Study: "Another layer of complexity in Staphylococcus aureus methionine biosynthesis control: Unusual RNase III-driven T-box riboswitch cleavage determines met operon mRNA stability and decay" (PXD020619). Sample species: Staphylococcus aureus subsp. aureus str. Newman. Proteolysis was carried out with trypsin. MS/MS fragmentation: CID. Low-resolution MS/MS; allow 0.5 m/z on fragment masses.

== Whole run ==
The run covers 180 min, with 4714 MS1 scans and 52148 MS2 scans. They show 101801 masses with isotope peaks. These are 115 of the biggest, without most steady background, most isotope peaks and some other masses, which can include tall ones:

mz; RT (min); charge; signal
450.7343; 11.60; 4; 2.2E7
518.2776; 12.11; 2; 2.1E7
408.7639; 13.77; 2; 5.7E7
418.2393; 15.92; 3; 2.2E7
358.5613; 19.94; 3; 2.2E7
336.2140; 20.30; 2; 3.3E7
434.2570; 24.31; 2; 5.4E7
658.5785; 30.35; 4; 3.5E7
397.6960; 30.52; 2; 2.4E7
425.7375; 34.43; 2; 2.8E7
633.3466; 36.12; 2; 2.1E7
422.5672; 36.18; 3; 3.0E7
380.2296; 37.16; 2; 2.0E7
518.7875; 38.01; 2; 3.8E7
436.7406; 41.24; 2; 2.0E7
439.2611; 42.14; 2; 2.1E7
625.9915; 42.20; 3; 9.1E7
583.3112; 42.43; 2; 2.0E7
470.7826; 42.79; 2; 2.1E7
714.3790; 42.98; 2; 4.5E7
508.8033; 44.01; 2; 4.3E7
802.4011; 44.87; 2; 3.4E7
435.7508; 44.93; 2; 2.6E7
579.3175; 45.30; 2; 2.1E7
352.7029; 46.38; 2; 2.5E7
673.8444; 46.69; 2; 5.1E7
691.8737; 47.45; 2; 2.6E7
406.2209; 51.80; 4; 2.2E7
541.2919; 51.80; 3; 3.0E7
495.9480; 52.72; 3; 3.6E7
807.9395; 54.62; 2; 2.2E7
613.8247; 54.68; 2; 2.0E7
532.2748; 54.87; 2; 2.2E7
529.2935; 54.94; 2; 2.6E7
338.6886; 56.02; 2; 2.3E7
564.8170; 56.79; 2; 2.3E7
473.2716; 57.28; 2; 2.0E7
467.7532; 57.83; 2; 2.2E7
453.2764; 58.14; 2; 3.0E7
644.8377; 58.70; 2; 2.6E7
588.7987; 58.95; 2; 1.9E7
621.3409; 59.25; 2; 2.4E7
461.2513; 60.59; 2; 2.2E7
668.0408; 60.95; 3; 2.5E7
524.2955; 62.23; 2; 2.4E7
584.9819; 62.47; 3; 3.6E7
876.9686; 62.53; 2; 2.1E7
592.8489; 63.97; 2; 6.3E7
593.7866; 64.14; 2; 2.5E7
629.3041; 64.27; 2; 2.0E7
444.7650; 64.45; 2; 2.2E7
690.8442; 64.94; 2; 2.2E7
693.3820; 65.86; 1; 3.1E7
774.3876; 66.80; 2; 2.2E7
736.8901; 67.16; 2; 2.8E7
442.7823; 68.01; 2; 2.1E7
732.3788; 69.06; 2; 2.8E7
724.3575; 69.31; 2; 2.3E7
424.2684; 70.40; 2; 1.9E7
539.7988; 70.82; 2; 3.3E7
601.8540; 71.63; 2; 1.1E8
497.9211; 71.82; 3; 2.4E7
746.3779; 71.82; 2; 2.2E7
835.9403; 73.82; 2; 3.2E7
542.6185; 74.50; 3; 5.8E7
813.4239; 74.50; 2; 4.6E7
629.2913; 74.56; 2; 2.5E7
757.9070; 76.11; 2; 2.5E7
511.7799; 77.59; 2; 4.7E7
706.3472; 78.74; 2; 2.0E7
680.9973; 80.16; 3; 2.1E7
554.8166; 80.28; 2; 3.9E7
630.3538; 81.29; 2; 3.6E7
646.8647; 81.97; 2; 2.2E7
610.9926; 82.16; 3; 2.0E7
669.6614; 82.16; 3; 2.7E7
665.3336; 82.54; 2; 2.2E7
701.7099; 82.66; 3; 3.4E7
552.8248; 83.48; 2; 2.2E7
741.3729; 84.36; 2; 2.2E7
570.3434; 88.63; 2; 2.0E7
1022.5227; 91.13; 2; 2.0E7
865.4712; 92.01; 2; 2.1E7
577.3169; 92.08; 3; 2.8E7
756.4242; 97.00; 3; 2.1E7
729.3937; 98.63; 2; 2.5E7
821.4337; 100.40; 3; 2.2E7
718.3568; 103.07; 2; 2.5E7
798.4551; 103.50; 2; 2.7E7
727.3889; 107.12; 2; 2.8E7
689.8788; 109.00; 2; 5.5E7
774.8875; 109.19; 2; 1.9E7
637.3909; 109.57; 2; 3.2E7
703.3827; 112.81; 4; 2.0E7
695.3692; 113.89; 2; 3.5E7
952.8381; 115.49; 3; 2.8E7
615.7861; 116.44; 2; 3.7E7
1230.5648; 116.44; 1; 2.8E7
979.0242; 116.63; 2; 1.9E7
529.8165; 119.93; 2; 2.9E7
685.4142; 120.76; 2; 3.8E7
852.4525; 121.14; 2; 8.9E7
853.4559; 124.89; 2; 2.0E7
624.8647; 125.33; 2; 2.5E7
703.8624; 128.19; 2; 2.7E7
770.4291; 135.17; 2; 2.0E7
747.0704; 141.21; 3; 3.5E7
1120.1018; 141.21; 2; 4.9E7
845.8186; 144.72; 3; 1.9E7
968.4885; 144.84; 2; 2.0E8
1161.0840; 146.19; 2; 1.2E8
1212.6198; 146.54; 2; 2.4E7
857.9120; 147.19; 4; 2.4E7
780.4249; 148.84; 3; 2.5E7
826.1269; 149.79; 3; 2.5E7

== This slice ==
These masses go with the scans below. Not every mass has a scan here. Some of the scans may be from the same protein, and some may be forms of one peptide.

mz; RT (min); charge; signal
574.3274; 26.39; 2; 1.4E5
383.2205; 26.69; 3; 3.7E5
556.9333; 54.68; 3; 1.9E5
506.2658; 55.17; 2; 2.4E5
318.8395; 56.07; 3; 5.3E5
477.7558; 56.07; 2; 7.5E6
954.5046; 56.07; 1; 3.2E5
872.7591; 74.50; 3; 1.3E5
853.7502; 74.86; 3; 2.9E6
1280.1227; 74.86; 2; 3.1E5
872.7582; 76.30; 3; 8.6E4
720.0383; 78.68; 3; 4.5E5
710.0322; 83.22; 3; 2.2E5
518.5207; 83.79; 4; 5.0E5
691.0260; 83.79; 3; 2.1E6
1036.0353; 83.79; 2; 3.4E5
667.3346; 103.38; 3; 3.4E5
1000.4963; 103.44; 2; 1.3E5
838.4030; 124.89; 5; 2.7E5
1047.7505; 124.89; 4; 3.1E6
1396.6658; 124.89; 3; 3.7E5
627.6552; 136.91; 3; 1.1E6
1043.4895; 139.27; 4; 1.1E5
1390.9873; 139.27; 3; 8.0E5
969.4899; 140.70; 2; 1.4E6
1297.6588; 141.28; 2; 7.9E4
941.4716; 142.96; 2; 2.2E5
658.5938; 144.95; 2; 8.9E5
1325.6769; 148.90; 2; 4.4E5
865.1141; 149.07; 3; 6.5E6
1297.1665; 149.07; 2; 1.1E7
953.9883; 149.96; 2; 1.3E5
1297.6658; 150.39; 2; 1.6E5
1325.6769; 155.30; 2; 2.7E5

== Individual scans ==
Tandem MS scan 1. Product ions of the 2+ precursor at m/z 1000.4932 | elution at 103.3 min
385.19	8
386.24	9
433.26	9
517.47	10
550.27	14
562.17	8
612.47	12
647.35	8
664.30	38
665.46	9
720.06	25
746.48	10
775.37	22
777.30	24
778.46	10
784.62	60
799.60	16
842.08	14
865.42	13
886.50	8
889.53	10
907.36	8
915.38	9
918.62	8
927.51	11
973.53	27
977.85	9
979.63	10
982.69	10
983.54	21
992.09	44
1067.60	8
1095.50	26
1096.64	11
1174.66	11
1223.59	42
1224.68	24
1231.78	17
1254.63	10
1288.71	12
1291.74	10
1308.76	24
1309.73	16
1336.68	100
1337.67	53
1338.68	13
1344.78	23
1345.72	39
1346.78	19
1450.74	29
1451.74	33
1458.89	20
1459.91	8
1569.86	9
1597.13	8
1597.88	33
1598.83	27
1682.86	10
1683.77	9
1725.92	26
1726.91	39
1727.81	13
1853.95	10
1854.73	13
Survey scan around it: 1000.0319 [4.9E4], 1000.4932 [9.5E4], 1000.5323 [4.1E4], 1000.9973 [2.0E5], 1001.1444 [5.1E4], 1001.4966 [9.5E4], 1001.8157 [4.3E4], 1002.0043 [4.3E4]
Ion assignments:
  385.19 y3-H2O+
  386.24 y3-NH3+
  433.26 b3+
  550.27 y4+
  562.17 b4+
  612.47 b9++
  647.35 y5-NH3+
  664.30 y5+
  665.46 y5+ M+1
  720.06 y11++
  777.30 y6+
  778.46 y6+ M+1
  784.62 y12++
  799.60 b12++
  842.08 y13++
  865.42 b6+
  915.38 y14++
  918.62 b14-H2O++
  927.51 b14++
  1095.50 b8+
  1096.64 b8+ M+1
  1223.59 b9+
  1224.68 b9+ M+1
  1291.74 y10+
  1336.68 b10+
  1337.67 b10+ M+1
  1450.74 b11+
  1451.74 b11+ M+1
  1597.88 b12+
  1598.83 b12+ M+1
  1682.86 y13+
  1683.77 y13+ M+1
  1725.92 b13+
  1853.95 b14+
Proposed sequence: (+57.02)-LFDEFRETQINFQQK
Confidence: 0.85
Close rivals: none close
Source protein: UPF0342 protein NWMN_1737 (NWMN_1737, A6QI27)

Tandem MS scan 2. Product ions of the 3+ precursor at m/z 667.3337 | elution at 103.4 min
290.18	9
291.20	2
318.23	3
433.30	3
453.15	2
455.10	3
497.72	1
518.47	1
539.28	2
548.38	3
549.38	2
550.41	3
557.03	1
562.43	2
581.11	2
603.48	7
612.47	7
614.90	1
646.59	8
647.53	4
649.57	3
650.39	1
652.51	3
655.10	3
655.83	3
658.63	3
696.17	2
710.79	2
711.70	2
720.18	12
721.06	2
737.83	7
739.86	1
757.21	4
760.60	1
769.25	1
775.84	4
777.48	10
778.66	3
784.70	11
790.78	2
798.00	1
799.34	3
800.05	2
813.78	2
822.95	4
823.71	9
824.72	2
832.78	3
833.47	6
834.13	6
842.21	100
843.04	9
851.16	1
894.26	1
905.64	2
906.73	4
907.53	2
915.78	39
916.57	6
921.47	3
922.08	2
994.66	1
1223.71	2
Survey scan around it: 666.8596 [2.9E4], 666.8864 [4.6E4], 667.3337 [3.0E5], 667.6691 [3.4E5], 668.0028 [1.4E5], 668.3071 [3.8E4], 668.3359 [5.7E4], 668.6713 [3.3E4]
The same neutral mass as scan 1, in a different charge state and at about the same time. The peaks in common include scan 1's b3+, b9++, y4+, y6+, y11++, y12++, y13++ and y14++.
Ion assignments:
  290.18 a2+
  318.23 b2+
  433.30 b3+
  548.38 b8++
  550.41 y4+
  603.48 b9-H2O++
  612.47 b9++
  646.59 y10++
  720.18 y11++
  777.48 y6+
  778.66 y6+ M+1
  784.70 y12++
  842.21 y13++
  915.78 y14++
Proposed sequence: (+57.02)-LFDEFRETQINFQQK
Confidence: 0.85
Close rivals: none close
Source protein: UPF0342 protein NWMN_1737 (NWMN_1737, A6QI27)

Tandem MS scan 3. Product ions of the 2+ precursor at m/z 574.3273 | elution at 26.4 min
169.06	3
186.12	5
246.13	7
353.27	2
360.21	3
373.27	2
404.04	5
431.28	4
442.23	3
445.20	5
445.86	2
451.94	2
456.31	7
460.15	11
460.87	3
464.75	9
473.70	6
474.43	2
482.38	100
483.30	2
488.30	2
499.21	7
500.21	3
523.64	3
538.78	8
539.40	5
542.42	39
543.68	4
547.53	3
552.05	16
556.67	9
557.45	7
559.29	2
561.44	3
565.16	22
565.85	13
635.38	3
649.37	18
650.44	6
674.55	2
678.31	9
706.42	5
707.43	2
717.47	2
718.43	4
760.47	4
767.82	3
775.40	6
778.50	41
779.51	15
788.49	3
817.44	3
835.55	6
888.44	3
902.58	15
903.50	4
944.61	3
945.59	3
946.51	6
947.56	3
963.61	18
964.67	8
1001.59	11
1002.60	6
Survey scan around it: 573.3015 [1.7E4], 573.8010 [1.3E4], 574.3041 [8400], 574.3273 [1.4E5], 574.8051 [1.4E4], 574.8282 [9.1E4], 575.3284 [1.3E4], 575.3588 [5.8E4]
Ion assignments: no assignments
Proposed sequence: none found

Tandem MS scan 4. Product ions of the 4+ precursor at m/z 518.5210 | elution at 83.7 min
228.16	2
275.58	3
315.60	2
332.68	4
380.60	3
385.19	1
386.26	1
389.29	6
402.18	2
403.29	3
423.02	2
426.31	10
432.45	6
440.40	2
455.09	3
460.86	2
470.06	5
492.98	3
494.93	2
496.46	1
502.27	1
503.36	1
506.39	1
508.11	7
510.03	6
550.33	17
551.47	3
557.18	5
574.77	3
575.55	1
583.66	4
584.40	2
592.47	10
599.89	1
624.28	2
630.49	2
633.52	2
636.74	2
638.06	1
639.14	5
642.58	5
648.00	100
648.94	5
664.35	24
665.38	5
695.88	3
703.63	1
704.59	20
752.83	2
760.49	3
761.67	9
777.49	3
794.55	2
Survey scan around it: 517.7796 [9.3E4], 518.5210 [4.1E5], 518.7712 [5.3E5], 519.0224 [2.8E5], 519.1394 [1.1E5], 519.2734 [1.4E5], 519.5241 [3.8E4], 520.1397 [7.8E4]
Against scan 2, this peptide measures about 71.08 Da heavier. Shared peaks include scan 2's y4+ and y6+. Shifted by that mass, divided by the ion's charge: scan 2's b2+ to 389.29 (b3+ here), b9++ to 648.00 (b10++ here).
Ion assignments:
  389.29 b3+
  403.29 y3+
  550.33 y4+
  551.47 y4+ M+1
  633.52 b5+
  648.00 b10++
  664.35 y5+
  665.38 y5+ M+1
  704.59 b11++
  760.49 y6-NH3+
  761.67 b12++
  777.49 y6+
Proposed sequence: KLFDEFRETQINFQQK
Confidence: 0.99
Close rivals: none close
Source protein: UPF0342 protein NWMN_1737 (NWMN_1737, A6QI27)

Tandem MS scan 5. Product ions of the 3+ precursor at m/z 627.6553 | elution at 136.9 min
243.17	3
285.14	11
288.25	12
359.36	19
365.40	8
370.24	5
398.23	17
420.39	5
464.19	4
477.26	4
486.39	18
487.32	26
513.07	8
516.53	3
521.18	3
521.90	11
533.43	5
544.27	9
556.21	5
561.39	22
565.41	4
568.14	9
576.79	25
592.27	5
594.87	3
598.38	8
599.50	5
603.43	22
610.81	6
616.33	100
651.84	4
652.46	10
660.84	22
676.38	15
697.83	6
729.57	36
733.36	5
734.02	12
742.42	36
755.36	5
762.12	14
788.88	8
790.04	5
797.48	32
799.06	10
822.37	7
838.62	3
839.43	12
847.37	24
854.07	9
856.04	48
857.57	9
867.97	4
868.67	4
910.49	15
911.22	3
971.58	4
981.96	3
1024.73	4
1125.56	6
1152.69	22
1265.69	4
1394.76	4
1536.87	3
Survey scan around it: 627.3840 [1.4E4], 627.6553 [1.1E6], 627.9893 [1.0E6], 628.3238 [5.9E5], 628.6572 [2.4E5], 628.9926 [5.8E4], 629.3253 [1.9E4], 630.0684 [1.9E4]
Ion assignments:
  285.14 b3+
  288.25 y2+
  359.36 y3+
  365.40 y6++
  370.24 a4+
  398.23 b4+
  477.26 y8-H2O++
  486.39 y8++
  487.32 y4+
  521.90 y9++
  533.43 a5+
  544.27 b5-NH3+
  561.39 b5+
  568.14 b10-H2O++
  576.79 b10++
  598.38 y5-H2O+
  603.43 y10++
  616.33 y5+
  651.84 y11-H2O++
  660.84 y11++
  676.38 b6+
  697.83 b12++
  729.57 y6+
  733.36 y12-H2O++
  742.42 y12++
  762.12 b13++
  797.48 b14++
  799.06 y13++
  822.37 b7-NH3+
  839.43 b7+
  847.37 y14-H2O++ or y14-NH3++
  854.07 b15++
  856.04 y14++
  857.57 y7+
  910.49 b8+
  971.58 y8+
  1152.69 b10+
  1265.69 b11+
  1394.76 b12+
Proposed sequence: AVNLYDYANQLEQALR
Confidence: 0.99
Close rivals: none close
Source protein: UPF0342 protein NWMN_1737 (NWMN_1737, A6QI27)

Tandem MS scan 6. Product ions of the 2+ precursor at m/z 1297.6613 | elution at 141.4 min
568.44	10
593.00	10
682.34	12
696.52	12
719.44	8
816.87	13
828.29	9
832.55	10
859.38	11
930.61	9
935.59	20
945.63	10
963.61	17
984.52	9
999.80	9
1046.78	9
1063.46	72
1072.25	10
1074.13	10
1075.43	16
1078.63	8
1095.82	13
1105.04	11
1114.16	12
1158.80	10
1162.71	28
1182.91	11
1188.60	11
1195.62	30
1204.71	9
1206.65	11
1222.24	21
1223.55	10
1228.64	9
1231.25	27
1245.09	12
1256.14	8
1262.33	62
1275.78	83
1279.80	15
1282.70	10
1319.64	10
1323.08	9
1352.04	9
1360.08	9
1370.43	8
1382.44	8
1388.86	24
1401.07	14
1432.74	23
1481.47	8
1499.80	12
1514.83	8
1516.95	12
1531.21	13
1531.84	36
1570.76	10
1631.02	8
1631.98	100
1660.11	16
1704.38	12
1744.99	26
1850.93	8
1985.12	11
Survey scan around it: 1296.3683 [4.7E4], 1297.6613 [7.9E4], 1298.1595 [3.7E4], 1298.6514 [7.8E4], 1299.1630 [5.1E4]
Ion assignments:
  832.55 b7-H2O+
  935.59 y8+ or a8+
  945.63 b8-H2O+
  963.61 b8+
  1063.46 y9+
  1075.43 y18++
  1078.63 b9+
  1114.16 b19++
  1162.71 y10+
  1188.60 b10-H2O+
  1206.65 b10+
  1231.25 b21++
  1275.78 y11+
  1319.64 b11+
  1388.86 y12+
  1432.74 b12+
  1514.83 b13-NH3+
  1516.95 y13+
  1531.84 b13+
  1631.98 y14+
  1660.11 b14+
  1744.99 y15+
  1985.12 b17+
Proposed sequence: MSQVFQEIN(+0.98)QIIVKPLDEIYAD
Confidence: 0.98
Close rivals: none close
Source protein: UPF0342 protein NWMN_1737 (NWMN_1737, A6QI27)

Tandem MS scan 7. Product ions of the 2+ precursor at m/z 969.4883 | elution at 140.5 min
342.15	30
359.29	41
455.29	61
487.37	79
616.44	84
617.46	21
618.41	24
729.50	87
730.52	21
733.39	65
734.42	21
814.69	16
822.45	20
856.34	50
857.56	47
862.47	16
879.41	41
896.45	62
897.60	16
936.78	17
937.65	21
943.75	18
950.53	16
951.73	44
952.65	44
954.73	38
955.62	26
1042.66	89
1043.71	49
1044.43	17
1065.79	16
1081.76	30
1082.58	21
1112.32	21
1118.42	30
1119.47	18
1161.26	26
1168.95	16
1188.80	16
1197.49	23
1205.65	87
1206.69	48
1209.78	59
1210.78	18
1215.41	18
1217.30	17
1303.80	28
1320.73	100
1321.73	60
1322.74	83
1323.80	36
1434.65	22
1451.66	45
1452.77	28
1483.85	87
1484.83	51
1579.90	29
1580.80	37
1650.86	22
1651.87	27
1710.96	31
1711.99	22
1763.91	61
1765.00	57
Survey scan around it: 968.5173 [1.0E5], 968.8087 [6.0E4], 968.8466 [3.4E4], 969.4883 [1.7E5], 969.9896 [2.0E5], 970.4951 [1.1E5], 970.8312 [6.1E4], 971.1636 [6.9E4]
Compared with scan 5, the neutral mass is about 57.02 Da heavier. Recurring here: scan 5's y3+, y4+, y5+, y6+, y7+ and y14++. Shifted by that mass: that scan's b3+ to 342.15, b4+ to 455.29, b5+ to 618.41, b6+ to 733.39, b7+ to 896.45.
Ion assignments:
  342.15 b3+
  359.29 y3+
  455.29 b4+
  487.37 y4+
  616.44 y5+
  617.46 y5+ M+1
  618.41 b5+
  729.50 y6+
  730.52 y6+ M+1
  733.39 b6+
  734.42 b6+ M+1
  856.34 y14++
  857.56 y7+
  879.41 b7-NH3+
  896.45 b7+
  897.60 b7+ M+1
  950.53 b8-NH3+
  1042.66 y9+
  1043.71 y9+ M+1
  1205.65 y10+
  1206.69 y10+ M+1
  1320.73 y11+
  1321.73 y11+ M+1
  1322.74 b11+
  1323.80 b11+ M+1
  1434.65 b12-NH3+
  1451.66 b12+
  1452.77 b12+ M+1
  1483.85 y12+
  1484.83 y12+ M+1
  1579.90 b13+
  1650.86 b14+
  1651.87 b14+ M+1
  1710.96 y14+
  1711.99 y14+ M+1
  1763.91 b15+
  1765.00 b15+ M+1
Proposed sequence: (+57.02)-AVNLYDYANQLEQALR
Confidence: 0.75
Close rivals: none close
Source protein: UPF0342 protein NWMN_1737 (NWMN_1737, A6QI27), if the peptide is right

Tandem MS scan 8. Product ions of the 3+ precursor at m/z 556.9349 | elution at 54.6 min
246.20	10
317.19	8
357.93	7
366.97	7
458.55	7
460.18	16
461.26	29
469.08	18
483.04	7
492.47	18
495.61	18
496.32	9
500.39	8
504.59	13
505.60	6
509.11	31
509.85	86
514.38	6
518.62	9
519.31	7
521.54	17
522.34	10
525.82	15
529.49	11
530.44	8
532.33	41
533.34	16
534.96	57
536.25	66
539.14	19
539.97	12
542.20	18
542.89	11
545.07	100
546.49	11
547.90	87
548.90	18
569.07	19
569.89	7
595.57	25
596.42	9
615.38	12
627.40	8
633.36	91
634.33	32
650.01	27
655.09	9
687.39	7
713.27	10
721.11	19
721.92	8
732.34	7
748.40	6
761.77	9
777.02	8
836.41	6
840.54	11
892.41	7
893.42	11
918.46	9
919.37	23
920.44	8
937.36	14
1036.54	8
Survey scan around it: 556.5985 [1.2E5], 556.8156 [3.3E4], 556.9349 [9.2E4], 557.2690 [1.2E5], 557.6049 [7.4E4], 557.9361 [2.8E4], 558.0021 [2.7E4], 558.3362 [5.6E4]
Ion assignments:
  246.20 a2+
  469.08 y8++
  509.11 b9-H2O++
  518.62 b9++
  732.34 b6+
  761.77 b13++
  937.36 y8+
Proposed sequence: IC(+57.02)NQESDTSLFLNK
Confidence: 0.40
Close rivals: none close
Source protein: Putative fusidic acid resistance protein (M1X9M1), if the peptide is right

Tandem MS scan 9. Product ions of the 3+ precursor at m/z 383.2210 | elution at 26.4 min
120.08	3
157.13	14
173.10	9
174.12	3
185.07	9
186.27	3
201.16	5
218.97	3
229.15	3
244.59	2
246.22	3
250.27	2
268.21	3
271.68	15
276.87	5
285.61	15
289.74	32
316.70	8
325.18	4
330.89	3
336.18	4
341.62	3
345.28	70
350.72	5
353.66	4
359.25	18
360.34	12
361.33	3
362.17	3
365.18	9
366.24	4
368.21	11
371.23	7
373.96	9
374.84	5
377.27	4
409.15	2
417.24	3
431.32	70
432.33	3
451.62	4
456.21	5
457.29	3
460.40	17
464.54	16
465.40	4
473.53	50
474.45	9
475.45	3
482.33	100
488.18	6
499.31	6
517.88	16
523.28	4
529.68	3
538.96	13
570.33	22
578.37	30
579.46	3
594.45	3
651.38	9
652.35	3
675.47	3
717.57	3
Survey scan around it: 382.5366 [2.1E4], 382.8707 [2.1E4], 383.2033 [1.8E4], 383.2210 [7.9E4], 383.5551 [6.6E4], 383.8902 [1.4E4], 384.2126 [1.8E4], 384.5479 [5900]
Ion assignments:
  120.08 Imm-F
  157.13 a2+
  185.07 b2+
  229.15 y2-NH3+
  246.22 y2+
  285.61 b5++
  289.74 y5++
  325.18 y6++
  359.25 b6++
  431.32 y4+
  432.33 y4+ M+1
  473.53 y8-H2O++
  482.33 y8++
  499.31 b4+
  538.96 y9++
  570.33 b5+
  578.37 y5+
  579.46 y5+ M+1
  717.57 b6+
Proposed sequence: AIK(+57.02)EAFANVK
Confidence: 0.45
Close rivals: AIKE(+57.02)AFANVK (prob. 0.25)
Source protein: UPF0342 protein NWMN_1737 (NWMN_1737, A6QI27), if the peptide is right

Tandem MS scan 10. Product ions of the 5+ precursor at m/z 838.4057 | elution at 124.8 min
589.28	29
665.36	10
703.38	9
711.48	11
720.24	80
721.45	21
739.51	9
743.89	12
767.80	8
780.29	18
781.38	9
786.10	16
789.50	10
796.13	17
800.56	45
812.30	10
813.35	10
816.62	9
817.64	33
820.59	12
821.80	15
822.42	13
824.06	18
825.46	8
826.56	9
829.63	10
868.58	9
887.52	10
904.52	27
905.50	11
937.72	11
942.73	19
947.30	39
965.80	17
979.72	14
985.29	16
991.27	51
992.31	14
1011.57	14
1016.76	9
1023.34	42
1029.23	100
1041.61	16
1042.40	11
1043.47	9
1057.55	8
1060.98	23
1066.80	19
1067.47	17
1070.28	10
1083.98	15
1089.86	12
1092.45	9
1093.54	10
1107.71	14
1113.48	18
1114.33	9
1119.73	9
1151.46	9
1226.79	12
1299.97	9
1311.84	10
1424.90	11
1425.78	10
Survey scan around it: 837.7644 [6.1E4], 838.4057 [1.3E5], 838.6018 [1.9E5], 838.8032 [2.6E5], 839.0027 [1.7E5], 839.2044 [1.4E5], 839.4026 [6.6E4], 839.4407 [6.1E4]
Ion assignments:
  589.28 y5+
  703.38 b6+ or y6-NH3+
  720.24 y6+
  887.52 b8+ or y8-NH3+
  904.52 y8+
  905.50 y8+ M+1
  991.27 y9+
  992.31 y9+ M+1
  1016.76 y18++
  1029.23 b27+++
Proposed sequence: QMQGEEIAEEDLQKAQEQAQAIEKDENISALMNAEQK
Confidence: 0.90
Close rivals: none close
Source protein: UPF0342 protein NWMN_1737 (NWMN_1737, A6QI27)

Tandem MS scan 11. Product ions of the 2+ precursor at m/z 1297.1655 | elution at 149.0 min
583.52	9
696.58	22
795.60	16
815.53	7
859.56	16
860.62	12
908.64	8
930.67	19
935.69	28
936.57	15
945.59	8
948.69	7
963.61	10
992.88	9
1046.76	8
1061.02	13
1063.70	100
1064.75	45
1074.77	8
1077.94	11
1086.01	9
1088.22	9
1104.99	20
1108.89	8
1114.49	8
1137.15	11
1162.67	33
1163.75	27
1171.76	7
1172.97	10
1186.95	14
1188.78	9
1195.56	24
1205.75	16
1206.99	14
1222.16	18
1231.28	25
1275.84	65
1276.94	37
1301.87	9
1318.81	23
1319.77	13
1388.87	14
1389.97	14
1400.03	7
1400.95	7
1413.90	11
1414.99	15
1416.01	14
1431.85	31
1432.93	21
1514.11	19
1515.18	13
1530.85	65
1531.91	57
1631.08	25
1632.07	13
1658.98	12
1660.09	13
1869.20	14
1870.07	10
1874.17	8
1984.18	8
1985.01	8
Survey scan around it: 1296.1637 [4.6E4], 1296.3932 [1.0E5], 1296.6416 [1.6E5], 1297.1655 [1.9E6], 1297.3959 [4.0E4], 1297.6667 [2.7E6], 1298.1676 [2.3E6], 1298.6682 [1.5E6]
Compared with scan 6, this peptide measures about 0.99 Da lighter. The peaks in common include scan 6's b8+, y9+, y10+, y11+ and y12+.
Ion assignments:
  935.69 y8+ or a8+
  945.59 b8-H2O+
  963.61 b8+
  1046.76 y9-NH3+
  1063.70 y9+
  1064.75 y9+ M+1
  1074.77 y18++
  1162.67 y10+
  1163.75 y10+ M+1
  1205.75 b10+
  1275.84 y11+
  1276.94 y11+ M+1
  1318.81 b11+
  1319.77 b11+ M+1
  1388.87 y12+
  1389.97 y12+ M+1
  1413.90 b12-H2O+
  1431.85 b12+
  1432.93 b12+ M+1
  1530.85 b13+
  1531.91 b13+ M+1
  1631.08 y14+
  1632.07 y14+ M+1
  1658.98 b14+
  1660.09 b14+ M+1
  1869.20 b16+
  1870.07 b16+ M+1
Proposed sequence: MSQVFQEINQIIVKPLDEIYAD
Confidence: 0.99
Close rivals: none close
Source protein: UPF0342 protein NWMN_1737 (NWMN_1737, A6QI27)

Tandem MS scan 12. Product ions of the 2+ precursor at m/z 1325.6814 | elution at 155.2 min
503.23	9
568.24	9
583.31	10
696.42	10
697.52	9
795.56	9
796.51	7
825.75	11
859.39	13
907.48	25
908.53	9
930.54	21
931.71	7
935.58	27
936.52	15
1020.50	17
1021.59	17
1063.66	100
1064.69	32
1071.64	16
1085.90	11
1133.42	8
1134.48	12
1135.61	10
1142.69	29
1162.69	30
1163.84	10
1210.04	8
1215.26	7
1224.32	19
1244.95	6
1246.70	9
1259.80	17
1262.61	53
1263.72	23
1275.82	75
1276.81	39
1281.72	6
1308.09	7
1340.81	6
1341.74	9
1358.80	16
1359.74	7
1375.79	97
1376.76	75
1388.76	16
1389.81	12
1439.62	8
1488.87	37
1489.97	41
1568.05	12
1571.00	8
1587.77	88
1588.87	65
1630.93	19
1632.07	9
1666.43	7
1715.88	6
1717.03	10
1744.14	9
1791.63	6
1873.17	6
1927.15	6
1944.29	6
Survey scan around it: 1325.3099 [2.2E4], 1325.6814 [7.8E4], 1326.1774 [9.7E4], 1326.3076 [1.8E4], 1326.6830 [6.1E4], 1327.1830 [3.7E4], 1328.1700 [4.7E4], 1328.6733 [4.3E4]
Against scan 11, the neutral mass is about 57.03 Da heavier. Shared peaks include that scan's y9+, y10+, y11+, y12+ and y14+. Shifted by that mass: scan 11's b8+ to 1020.50, b10+ to 1262.61, b11+ to 1375.79, b12+ to 1488.87, b13+ to 1587.77.
Ion assignments:
  503.23 b4+
  907.48 b7+
  908.53 b7+ M+1
  935.58 y8+
  936.52 y8+ M+1
  1020.50 b8+
  1063.66 y9+
  1064.69 y9+ M+1
  1085.90 b18++
  1134.48 b9+
  1135.61 b9+ M+1
  1162.69 y10+
  1163.84 y10+ M+1
  1262.61 b10+
  1263.72 b10+ M+1
  1275.82 y11+
  1276.81 y11+ M+1
  1358.80 b11-NH3+
  1359.74 b11-NH3+ M+1
  1375.79 b11+
  1376.76 b11+ M+1
  1388.76 y12+
  1389.81 y12+ M+1
  1488.87 b12+
  1489.97 b12+ M+1
  1571.00 b13-NH3+
  1587.77 b13+
  1588.87 b13+ M+1
  1630.93 y14+
  1632.07 y14+ M+1
  1715.88 b14+
  1744.14 y15+
  1873.17 y16+
Proposed sequence: (+57.02)-MSQVFQEINQIIVKPLDEIYAD
Confidence: 0.70
Close rivals: none close
Source protein: UPF0342 protein NWMN_1737 (NWMN_1737, A6QI27), if the peptide is right

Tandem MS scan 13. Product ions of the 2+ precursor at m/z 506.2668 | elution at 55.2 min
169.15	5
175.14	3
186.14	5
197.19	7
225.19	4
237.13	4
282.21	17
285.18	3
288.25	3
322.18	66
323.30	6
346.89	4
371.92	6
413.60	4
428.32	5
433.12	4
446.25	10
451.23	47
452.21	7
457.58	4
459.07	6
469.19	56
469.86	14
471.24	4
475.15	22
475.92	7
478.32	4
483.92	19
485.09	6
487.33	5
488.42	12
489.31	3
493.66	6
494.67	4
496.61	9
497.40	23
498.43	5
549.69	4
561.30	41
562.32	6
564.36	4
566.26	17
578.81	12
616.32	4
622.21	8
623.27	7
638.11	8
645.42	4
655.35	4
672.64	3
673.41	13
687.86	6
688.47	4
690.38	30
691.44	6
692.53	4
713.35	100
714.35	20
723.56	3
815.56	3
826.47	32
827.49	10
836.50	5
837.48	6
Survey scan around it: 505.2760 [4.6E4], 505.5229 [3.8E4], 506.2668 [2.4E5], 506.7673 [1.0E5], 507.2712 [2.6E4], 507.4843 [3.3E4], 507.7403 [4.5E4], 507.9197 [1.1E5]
Ion assignments:
  175.14 y1+
  186.14 b1+
  282.21 b2-NH3+
  322.18 y2+
  428.32 b3-H2O+
  446.25 b3+
  451.23 y3+
  452.21 y3+ M+1
  497.40 precursor-H2O++
  561.30 b4+
  562.32 b4+ M+1
  566.26 y4+
  673.41 b5-NH3+
  690.38 b5+
  691.44 b5+ M+1
  713.35 y5+
  714.35 y5+ M+1
  826.47 y6+
  827.49 y6+ M+1
  837.48 b6+
Proposed sequence: (+57.02)-KLFDEFR
Confidence: 0.60
Close rivals: K(+57.02)LFDEFR (prob. 0.30)
Source protein: UPF0342 protein NWMN_1737 (NWMN_1737, A6QI27)

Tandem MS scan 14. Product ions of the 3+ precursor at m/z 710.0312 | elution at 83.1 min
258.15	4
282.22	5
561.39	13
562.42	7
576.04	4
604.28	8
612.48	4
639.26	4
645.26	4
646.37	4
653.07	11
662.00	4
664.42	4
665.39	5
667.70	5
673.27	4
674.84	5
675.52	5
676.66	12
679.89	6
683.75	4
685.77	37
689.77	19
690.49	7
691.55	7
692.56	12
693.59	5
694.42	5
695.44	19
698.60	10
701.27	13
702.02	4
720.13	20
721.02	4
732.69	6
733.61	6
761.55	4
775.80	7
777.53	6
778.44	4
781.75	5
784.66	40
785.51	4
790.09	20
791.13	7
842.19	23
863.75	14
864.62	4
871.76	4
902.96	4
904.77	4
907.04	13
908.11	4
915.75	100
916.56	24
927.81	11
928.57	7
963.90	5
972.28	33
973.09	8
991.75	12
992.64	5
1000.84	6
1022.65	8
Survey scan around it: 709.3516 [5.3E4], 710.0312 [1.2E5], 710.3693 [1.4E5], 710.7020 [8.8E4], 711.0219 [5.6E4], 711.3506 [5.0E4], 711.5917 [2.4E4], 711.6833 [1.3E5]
Compared with scan 4, the neutral mass is about 57.02 Da heavier. The peaks in common include that scan's y5+ and y6+. Moved by the same mass, divided by the ion's charge: that scan's b5+ to 690.49, b10++ to 676.66, b12++ to 790.09.
Ion assignments:
  258.15 y2-NH3+
  282.22 b2-NH3+
  561.39 b4+
  562.42 b4+ M+1
  612.48 b9++
  664.42 y5+
  673.27 b5-NH3+
  676.66 b10++
  690.49 b5+
  720.13 y11++
  777.53 y6+
  784.66 y12++
  790.09 b12++
  842.19 y13++
  863.75 b13++
  915.75 y14++
  927.81 b14++
  972.28 y15++
  991.75 b15++
Proposed sequence: (+57.02)-KLFDEFRETQINFQQK
Confidence: 0.55
Close rivals: K(+57.02)LFDEFRETQINFQQK (prob. 0.20)
Source protein: UPF0342 protein NWMN_1737 (NWMN_1737, A6QI27), if the peptide is right

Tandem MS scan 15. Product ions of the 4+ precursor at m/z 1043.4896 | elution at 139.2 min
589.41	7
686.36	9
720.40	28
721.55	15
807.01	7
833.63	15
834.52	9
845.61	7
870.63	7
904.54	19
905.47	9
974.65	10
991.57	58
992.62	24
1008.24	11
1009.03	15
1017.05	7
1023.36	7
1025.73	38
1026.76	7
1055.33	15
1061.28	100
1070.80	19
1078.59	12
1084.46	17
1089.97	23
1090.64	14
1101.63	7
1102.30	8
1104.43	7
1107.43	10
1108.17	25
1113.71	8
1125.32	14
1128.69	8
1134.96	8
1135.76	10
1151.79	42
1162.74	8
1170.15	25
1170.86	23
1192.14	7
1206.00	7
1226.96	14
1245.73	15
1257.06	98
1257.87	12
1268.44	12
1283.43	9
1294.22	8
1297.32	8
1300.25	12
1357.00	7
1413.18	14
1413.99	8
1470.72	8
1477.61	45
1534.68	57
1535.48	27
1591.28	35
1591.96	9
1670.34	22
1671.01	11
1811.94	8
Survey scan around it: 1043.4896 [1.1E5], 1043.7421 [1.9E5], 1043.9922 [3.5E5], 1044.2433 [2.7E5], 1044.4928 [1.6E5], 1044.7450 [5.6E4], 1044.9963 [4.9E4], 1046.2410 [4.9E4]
Against scan 10, this peptide measures about 17.06 Da lighter. Recurring here: that scan's y5+, y6+, y8+ and y9+. Shifted by that mass, divided by the ion's charge: scan 10's b27+++ to 1023.36.
Ion assignments:
  589.41 y5+
  686.36 b6+
  720.40 y6+
  721.55 y6+ M+1
  807.01 b14++
  833.63 y7+ or b15-H2O++
  870.63 b8+
  904.54 y8+
  905.47 y8+ M+1
  991.57 y9+
  992.62 y9+ M+1
  1023.36 b27+++
  1061.28 b28+++
  1070.80 b19++
  1089.97 b29+++
  1113.71 b30+++
  1162.74 y31+++
  1170.15 b21++
  1206.00 y32+++
  1257.06 b34+++
  1477.61 b26++
  1534.68 b27++
  1811.94 b16+
Proposed sequence: (-17.03)-QMQGEEIAEEDLQKAQEQAQAIEKDENISALMNAEQK
Confidence: 0.99
Close rivals: none close
Source protein: UPF0342 protein NWMN_1737 (NWMN_1737, A6QI27)

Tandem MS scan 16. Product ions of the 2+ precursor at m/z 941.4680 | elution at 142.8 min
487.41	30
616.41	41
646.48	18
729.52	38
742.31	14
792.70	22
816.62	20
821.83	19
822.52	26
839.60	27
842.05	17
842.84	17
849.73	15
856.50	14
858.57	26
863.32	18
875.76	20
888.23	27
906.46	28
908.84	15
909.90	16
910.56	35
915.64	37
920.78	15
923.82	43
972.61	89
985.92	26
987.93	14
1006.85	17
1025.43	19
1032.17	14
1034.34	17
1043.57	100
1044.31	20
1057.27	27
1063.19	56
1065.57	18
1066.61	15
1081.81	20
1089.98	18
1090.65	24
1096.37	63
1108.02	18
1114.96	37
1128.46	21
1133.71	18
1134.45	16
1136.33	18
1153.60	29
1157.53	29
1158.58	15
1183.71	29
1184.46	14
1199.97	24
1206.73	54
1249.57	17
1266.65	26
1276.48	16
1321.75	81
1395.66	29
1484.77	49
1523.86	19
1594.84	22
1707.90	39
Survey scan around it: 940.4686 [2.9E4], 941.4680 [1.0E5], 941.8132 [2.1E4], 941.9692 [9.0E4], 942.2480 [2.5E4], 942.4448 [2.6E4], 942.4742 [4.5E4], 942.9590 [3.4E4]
Relative to scan 5, the neutral mass is about 0.98 Da heavier. Shared peaks include that scan's b7+, b8+, y4+, y5+, y6+ and y14++.
Ion assignments:
  487.41 y4+
  616.41 y5+
  729.52 y6+
  822.52 b7-NH3+
  839.60 b7+
  856.50 y14++
  858.57 y7+
  910.56 b8+
  972.61 y8+
  1043.57 y9+
  1153.60 b10+
  1206.73 y10+
  1249.57 b11-NH3+
  1266.65 b11+
  1321.75 y11+
  1395.66 b12+
  1484.77 y12+
  1523.86 b13+
  1594.84 b14+
  1707.90 b15+
Proposed sequence: AVNLYDYANQ(+0.98)LEQALR
Confidence: 0.55
Close rivals: AVNLYDYAN(+0.98)QLEQALR (prob. 0.45)
Source protein: UPF0342 protein NWMN_1737 (NWMN_1737, A6QI27)

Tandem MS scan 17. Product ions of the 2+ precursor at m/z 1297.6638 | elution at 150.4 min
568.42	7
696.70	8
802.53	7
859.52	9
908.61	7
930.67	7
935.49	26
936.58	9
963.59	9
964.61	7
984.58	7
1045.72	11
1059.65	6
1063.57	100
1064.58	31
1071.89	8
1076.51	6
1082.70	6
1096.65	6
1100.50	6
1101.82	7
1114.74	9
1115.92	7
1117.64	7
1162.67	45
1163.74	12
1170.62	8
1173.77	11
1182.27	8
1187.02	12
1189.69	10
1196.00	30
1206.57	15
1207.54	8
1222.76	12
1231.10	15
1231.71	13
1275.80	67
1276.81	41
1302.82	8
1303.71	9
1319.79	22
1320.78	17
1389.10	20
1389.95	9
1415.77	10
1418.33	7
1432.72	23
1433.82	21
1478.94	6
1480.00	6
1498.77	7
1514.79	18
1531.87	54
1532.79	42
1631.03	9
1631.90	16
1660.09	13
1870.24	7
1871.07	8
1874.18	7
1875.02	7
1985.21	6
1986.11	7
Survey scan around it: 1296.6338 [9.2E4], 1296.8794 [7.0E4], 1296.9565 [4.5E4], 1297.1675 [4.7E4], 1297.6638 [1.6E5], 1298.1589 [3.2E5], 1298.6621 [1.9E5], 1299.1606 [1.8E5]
Same precursor as scan 6, but 9 min later. Recurring here: scan 6's b12+, b13+, b14+, b21++, y9+, y10+, y11+ and y14+.
Ion assignments:
  935.49 y8+
  936.58 y8+ M+1
  963.59 b8+
  1063.57 y9+
  1064.58 y9+ M+1
  1162.67 y10+
  1163.74 y10+ M+1
  1189.69 b10-NH3+
  1206.57 b10+
  1207.54 b10+ M+1
  1231.10 b21++
  1275.80 y11+
  1276.81 y11+ M+1
  1319.79 b11+
  1320.78 b11+ M+1
  1415.77 b12-NH3+
  1432.72 b12+
  1433.82 b12+ M+1
  1498.77 y13-H2O+
  1514.79 b13-NH3+
  1531.87 b13+
  1532.79 b13+ M+1
  1631.90 y14+
  1660.09 b14+
  1870.24 b16+
  1871.07 b16+ M+1
  1874.18 y16+
  1875.02 y16+ M+1
Proposed sequence: MSQVFQEIN(+0.98)QIIVKPLDEIYAD
Confidence: 0.60
Close rivals: MSQVFQEINQ(+0.98)IIVKPLDEIYAD (prob. 0.30); MSQVFQ(+0.98)EINQIIVKPLDEIYAD (prob. 0.05)
Source protein: UPF0342 protein NWMN_1737 (NWMN_1737, A6QI27)

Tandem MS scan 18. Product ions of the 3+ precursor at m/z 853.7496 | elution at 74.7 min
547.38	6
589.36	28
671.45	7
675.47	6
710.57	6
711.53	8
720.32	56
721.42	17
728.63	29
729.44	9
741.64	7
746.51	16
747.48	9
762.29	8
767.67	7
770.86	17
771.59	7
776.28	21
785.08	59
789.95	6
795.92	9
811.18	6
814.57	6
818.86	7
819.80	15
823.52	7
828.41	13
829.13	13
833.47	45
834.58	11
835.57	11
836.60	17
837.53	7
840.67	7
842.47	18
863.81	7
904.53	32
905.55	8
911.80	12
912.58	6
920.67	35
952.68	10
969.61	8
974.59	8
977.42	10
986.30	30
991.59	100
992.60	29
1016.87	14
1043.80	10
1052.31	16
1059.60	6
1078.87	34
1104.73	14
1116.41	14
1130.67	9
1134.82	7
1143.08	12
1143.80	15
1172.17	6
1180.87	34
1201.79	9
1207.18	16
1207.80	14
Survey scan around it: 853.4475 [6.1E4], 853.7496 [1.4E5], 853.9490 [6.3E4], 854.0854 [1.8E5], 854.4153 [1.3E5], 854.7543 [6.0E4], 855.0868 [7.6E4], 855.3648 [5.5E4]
Compared with scan 10, this peptide measures about 1628.77 Da lighter. Shared peaks include scan 10's y5+, y6+, y8+, y9+ and y18++.
Ion assignments:
  589.36 y5+
  671.45 b12++
  720.32 y6+
  721.42 y6+ M+1
  728.63 b13++
  785.08 b14++
  795.92 y14++
  823.52 b8-NH3+
  828.41 b15++
  833.47 y7+
  834.58 y7+ M+1
  904.53 y8+
  905.55 y8+ M+1
  920.67 b17++
  952.68 y17++
  969.61 b9+
  986.30 b18++
  991.59 y9+
  992.60 y9+ M+1
  1016.87 y18++
  1052.31 y19++
  1078.87 b20++
  1104.73 y10+
  1116.41 y20++
  1143.08 b21++
  1180.87 y21++
  1207.18 b22++
Proposed sequence: AQEQAQAIEKDENISALMNAEQK
Confidence: 0.99
Close rivals: none close
Source protein: UPF0342 protein NWMN_1737 (NWMN_1737, A6QI27)

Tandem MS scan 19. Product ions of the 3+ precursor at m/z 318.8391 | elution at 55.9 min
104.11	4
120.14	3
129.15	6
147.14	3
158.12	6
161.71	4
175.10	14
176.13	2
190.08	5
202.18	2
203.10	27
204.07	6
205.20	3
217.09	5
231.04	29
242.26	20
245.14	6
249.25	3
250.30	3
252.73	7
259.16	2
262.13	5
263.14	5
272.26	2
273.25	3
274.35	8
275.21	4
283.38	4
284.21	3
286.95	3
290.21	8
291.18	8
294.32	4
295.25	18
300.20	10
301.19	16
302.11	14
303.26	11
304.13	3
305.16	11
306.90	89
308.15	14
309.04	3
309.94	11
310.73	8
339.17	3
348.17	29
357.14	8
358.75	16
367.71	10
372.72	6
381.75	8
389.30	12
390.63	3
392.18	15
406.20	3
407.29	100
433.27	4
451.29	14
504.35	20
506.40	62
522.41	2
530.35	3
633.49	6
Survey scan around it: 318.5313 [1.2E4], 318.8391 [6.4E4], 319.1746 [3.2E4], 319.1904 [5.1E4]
Ion assignments:
  120.14 Imm-F
  158.12 y1-NH3+
  175.10 y1+
  242.26 b2+
  252.73 b4++
  348.17 y5-H2O++
  357.14 y5++
  389.30 b3+
  433.27 y3-H2O+
  451.29 y3+
  504.35 b4+
Proposed sequence: KLFDEFR
Confidence: 0.98
Close rivals: none close
Source protein: UPF0342 protein NWMN_1737 (NWMN_1737, A6QI27)

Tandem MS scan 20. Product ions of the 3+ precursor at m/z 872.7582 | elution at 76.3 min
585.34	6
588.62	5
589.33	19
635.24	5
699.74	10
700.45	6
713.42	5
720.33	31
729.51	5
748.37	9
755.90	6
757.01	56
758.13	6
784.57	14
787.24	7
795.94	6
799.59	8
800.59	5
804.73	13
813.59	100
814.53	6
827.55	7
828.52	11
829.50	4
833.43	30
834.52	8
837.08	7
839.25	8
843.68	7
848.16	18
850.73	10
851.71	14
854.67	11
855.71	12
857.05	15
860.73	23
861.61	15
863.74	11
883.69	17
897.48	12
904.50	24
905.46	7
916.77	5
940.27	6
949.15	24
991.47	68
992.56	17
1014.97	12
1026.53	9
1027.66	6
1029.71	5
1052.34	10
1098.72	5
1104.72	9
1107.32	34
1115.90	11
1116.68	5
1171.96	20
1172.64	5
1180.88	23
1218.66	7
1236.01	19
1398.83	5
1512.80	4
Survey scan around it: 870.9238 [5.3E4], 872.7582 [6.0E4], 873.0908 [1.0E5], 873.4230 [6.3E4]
Against scan 18, the neutral mass is about 57.03 Da heavier. The peaks in common include that scan's y6+, y7+, y8+, y9+, y10+, y14++, y19++ and y21++. Moved by the same mass, divided by the ion's charge: that scan's b9+ to 1026.53, b12++ to 699.74, b13++ to 757.01, b14++ to 813.59, b15++ to 857.05.
Ion assignments:
  585.34 b5+
  589.33 y5+
  699.74 b12++
  713.42 b6+
  720.33 y6+
  757.01 b13++
  795.94 y14++
  813.59 b14++
  833.43 y7+
  834.52 y7+ M+1
  848.16 b15-H2O++
  857.05 b15++
  860.73 y15++
  883.69 b16-H2O++
  897.48 b8+
  904.50 y8+
  905.46 y8+ M+1
  949.15 b17++
  991.47 y9+
  992.56 y9+ M+1
  1014.97 b18++
  1026.53 b9+
  1027.66 b9+ M+1
  1052.34 y19++
  1104.72 y10+
  1107.32 b20++
  1115.90 y20++
  1180.88 y21++
  1218.66 y11+
  1398.83 b12+
  1512.80 b13+
Proposed sequence: (+57.02)-AQEQAQAIEKDENISALMNAEQK
Confidence: 0.70
Close rivals: none close
Source protein: UPF0342 protein NWMN_1737 (NWMN_1737, A6QI27), if the peptide is right

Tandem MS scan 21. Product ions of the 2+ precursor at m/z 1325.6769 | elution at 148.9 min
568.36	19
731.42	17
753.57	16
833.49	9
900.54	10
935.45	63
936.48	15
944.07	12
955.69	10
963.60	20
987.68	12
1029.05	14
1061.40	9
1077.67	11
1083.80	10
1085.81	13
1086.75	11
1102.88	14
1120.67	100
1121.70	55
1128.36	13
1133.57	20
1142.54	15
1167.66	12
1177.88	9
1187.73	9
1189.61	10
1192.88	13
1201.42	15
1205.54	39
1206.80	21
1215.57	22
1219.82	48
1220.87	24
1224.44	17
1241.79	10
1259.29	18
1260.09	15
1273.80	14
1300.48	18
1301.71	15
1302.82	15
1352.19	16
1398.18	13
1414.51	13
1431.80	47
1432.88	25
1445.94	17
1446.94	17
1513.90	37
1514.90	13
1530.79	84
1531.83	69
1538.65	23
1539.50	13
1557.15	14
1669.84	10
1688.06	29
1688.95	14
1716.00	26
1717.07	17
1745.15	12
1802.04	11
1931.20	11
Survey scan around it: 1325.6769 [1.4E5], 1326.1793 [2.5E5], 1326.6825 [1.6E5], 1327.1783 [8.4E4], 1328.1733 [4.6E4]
Relative to scan 11, this peptide measures about 57.02 Da heavier. Shared peaks include scan 11's b8+, b10+, b12+ and b13+. Moved by the same mass: scan 11's b14+ to 1716.00, y9+ to 1120.67, y10+ to 1219.82, y12+ to 1445.94, y14+ to 1688.06.
Ion assignments:
  833.49 b7-NH3+
  935.45 y8+
  936.48 y8+ M+1
  963.60 b8+
  1077.67 b9+
  1085.81 b18++
  1120.67 y9+
  1121.70 y9+ M+1
  1187.73 b10-H2O+
  1205.54 b10+
  1219.82 y10+
  1220.87 y10+ M+1
  1431.80 b12+
  1432.88 b12+ M+1
  1445.94 y12+
  1446.94 y12+ M+1
  1513.90 b13-NH3+
  1514.90 b13-NH3+ M+1
  1530.79 b13+
  1531.83 b13+ M+1
  1688.06 y14+
  1688.95 y14+ M+1
  1716.00 b14+
  1717.07 b14+ M+1
Proposed sequence: MSQVFQEINQIIVK(+57.02)PLDEIYAD
Confidence: 0.90
Close rivals: none close
Source protein: UPF0342 protein NWMN_1737 (NWMN_1737, A6QI27)

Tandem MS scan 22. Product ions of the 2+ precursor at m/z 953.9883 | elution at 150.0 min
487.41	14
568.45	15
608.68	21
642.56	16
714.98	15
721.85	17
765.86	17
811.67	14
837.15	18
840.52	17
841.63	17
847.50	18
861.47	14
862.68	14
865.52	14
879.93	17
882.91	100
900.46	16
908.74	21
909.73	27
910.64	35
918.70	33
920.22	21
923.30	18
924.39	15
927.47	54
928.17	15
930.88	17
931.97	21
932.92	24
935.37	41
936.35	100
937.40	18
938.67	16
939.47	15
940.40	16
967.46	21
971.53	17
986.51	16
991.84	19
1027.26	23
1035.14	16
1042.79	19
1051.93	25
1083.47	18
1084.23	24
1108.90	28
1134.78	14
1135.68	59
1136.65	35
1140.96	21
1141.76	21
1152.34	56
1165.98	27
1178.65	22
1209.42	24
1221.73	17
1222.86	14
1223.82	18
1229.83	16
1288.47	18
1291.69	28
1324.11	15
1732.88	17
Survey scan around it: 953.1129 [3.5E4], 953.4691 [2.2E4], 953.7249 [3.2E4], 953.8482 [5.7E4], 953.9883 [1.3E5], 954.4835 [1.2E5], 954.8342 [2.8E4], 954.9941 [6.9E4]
Ion assignments:
  487.41 y4+
  840.52 y7-NH3+
  847.50 b7-H2O+
  865.52 b7+
  936.35 b8+
  937.40 b8+ M+1
  971.53 y8+
  1042.79 y9+
  1178.65 b10+
  1291.69 b11+
  1732.88 b15+
Proposed sequence: (+26.02)-AVNLYDYANQLEQALR
Confidence: 0.40
Close rivals: none close
Source protein: UPF0342 protein NWMN_1737 (NWMN_1737, A6QI27), if the peptide is right

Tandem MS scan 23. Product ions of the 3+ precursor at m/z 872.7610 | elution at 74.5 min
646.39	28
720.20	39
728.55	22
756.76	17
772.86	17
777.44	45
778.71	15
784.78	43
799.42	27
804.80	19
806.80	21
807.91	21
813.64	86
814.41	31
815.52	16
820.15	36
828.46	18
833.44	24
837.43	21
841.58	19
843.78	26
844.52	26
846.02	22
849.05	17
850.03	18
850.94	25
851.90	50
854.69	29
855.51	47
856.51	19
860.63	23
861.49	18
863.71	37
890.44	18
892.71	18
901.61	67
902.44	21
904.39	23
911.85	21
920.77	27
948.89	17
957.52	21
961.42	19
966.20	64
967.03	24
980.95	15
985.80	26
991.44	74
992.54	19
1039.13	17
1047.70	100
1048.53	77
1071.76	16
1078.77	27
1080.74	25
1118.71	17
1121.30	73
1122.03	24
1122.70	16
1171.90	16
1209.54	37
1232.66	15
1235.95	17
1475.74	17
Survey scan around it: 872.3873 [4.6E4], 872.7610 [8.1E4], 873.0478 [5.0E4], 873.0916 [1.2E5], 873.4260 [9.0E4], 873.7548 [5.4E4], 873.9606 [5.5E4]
Ion assignments:
  646.39 y5+
  728.55 b13++
  777.44 y6+
  784.78 b14++
  806.80 y21+++
  828.46 b15++
  890.44 y7+
  920.77 b17++
  961.42 y8+
  980.95 y17++
  1078.77 b20++
  1080.74 y19++
  1171.90 b21++
  1209.54 y21++
  1235.95 b22++
Proposed sequence: AQEQAQAIEKDENISALMNAE(+57.02)QK
Confidence: 0.45
Close rivals: AQEQAQAIEKDENISALM(+57.02)NAEQK (prob. 0.05); AQEQAQAIEKDENISALMNAEQK(+57.02) (prob. 0.05)
Source protein: UPF0342 protein NWMN_1737 (NWMN_1737, A6QI27), if the peptide is right

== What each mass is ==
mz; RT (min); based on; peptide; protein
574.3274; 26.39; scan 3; not assigned; -
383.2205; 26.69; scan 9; AIK(+57.02)EAFANVK (only a guess); NWMN_1737, if the peptide is right
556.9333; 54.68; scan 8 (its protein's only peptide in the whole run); IC(+57.02)NQESDTSLFLNK (only a guess); Putative fusidic acid resistance protein (M1X9M1), if the peptide is right (rests on one peptide)
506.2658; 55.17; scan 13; (+57.02)-KLFDEFR (site uncertain); NWMN_1737
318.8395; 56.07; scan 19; KLFDEFR; NWMN_1737
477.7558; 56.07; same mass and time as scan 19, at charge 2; KLFDEFR; NWMN_1737
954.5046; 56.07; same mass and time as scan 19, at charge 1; KLFDEFR; NWMN_1737
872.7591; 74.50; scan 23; AQEQAQAIEKDENISALMNAE(+57.02)QK (only a guess); NWMN_1737, if the peptide is right
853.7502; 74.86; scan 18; AQEQAQAIEKDENISALMNAEQK; NWMN_1737
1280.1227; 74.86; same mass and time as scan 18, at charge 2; AQEQAQAIEKDENISALMNAEQK; NWMN_1737
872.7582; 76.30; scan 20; (+57.02)-AQEQAQAIEKDENISALMNAEQK (uncertain); NWMN_1737, if the peptide is right
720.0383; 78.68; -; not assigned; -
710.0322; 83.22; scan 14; (+57.02)-KLFDEFRETQINFQQK (uncertain); NWMN_1737, if the peptide is right
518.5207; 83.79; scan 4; KLFDEFRETQINFQQK; NWMN_1737
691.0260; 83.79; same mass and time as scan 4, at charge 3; KLFDEFRETQINFQQK; NWMN_1737
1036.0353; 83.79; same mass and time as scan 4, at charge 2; KLFDEFRETQINFQQK; NWMN_1737
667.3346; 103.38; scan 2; (+57.02)-LFDEFRETQINFQQK; NWMN_1737
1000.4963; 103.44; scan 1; (+57.02)-LFDEFRETQINFQQK; NWMN_1737
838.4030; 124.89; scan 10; QMQGEEIAEEDLQKAQEQAQAIEKDENISALMNAEQK; NWMN_1737
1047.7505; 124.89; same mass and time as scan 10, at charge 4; QMQGEEIAEEDLQKAQEQAQAIEKDENISALMNAEQK; NWMN_1737
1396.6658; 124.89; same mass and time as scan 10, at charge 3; QMQGEEIAEEDLQKAQEQAQAIEKDENISALMNAEQK; NWMN_1737
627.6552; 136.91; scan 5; AVNLYDYANQLEQALR; NWMN_1737
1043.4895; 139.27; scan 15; (-17.03)-QMQGEEIAEEDLQKAQEQAQAIEKDENISALMNAEQK; NWMN_1737
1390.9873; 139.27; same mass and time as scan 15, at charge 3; (-17.03)-QMQGEEIAEEDLQKAQEQAQAIEKDENISALMNAEQK; NWMN_1737
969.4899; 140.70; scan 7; (+57.02)-AVNLYDYANQLEQALR (uncertain); NWMN_1737, if the peptide is right
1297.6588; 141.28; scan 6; MSQVFQEIN(+0.98)QIIVKPLDEIYAD; NWMN_1737
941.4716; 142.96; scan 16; AVNLYDYANQ(+0.98)LEQALR (site uncertain); NWMN_1737
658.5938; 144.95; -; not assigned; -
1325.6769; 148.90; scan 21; MSQVFQEINQIIVK(+57.02)PLDEIYAD; NWMN_1737
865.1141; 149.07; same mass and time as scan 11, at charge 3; MSQVFQEINQIIVKPLDEIYAD; NWMN_1737
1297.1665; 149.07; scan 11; MSQVFQEINQIIVKPLDEIYAD; NWMN_1737
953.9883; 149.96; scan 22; (+26.02)-AVNLYDYANQLEQALR (only a guess); NWMN_1737, if the peptide is right
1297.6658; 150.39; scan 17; MSQVFQEIN(+0.98)QIIVKPLDEIYAD (site uncertain); NWMN_1737
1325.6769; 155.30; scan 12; (+57.02)-MSQVFQEINQIIVKPLDEIYAD (uncertain); NWMN_1737, if the peptide is right

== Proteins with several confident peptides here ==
- Scans 1, 2, 4, 5, 6, 10, 11, 13, 15, 16, 17, 18, 19 and 21: 7 peptides of UPF0342 protein NWMN_1737 (NWMN_1737, A6QI27). These scans cover residues 2-17 and 40-114 of its 114 residues. Scans 7, 9, 12, 14, 20, 22 and 23 may belong here too.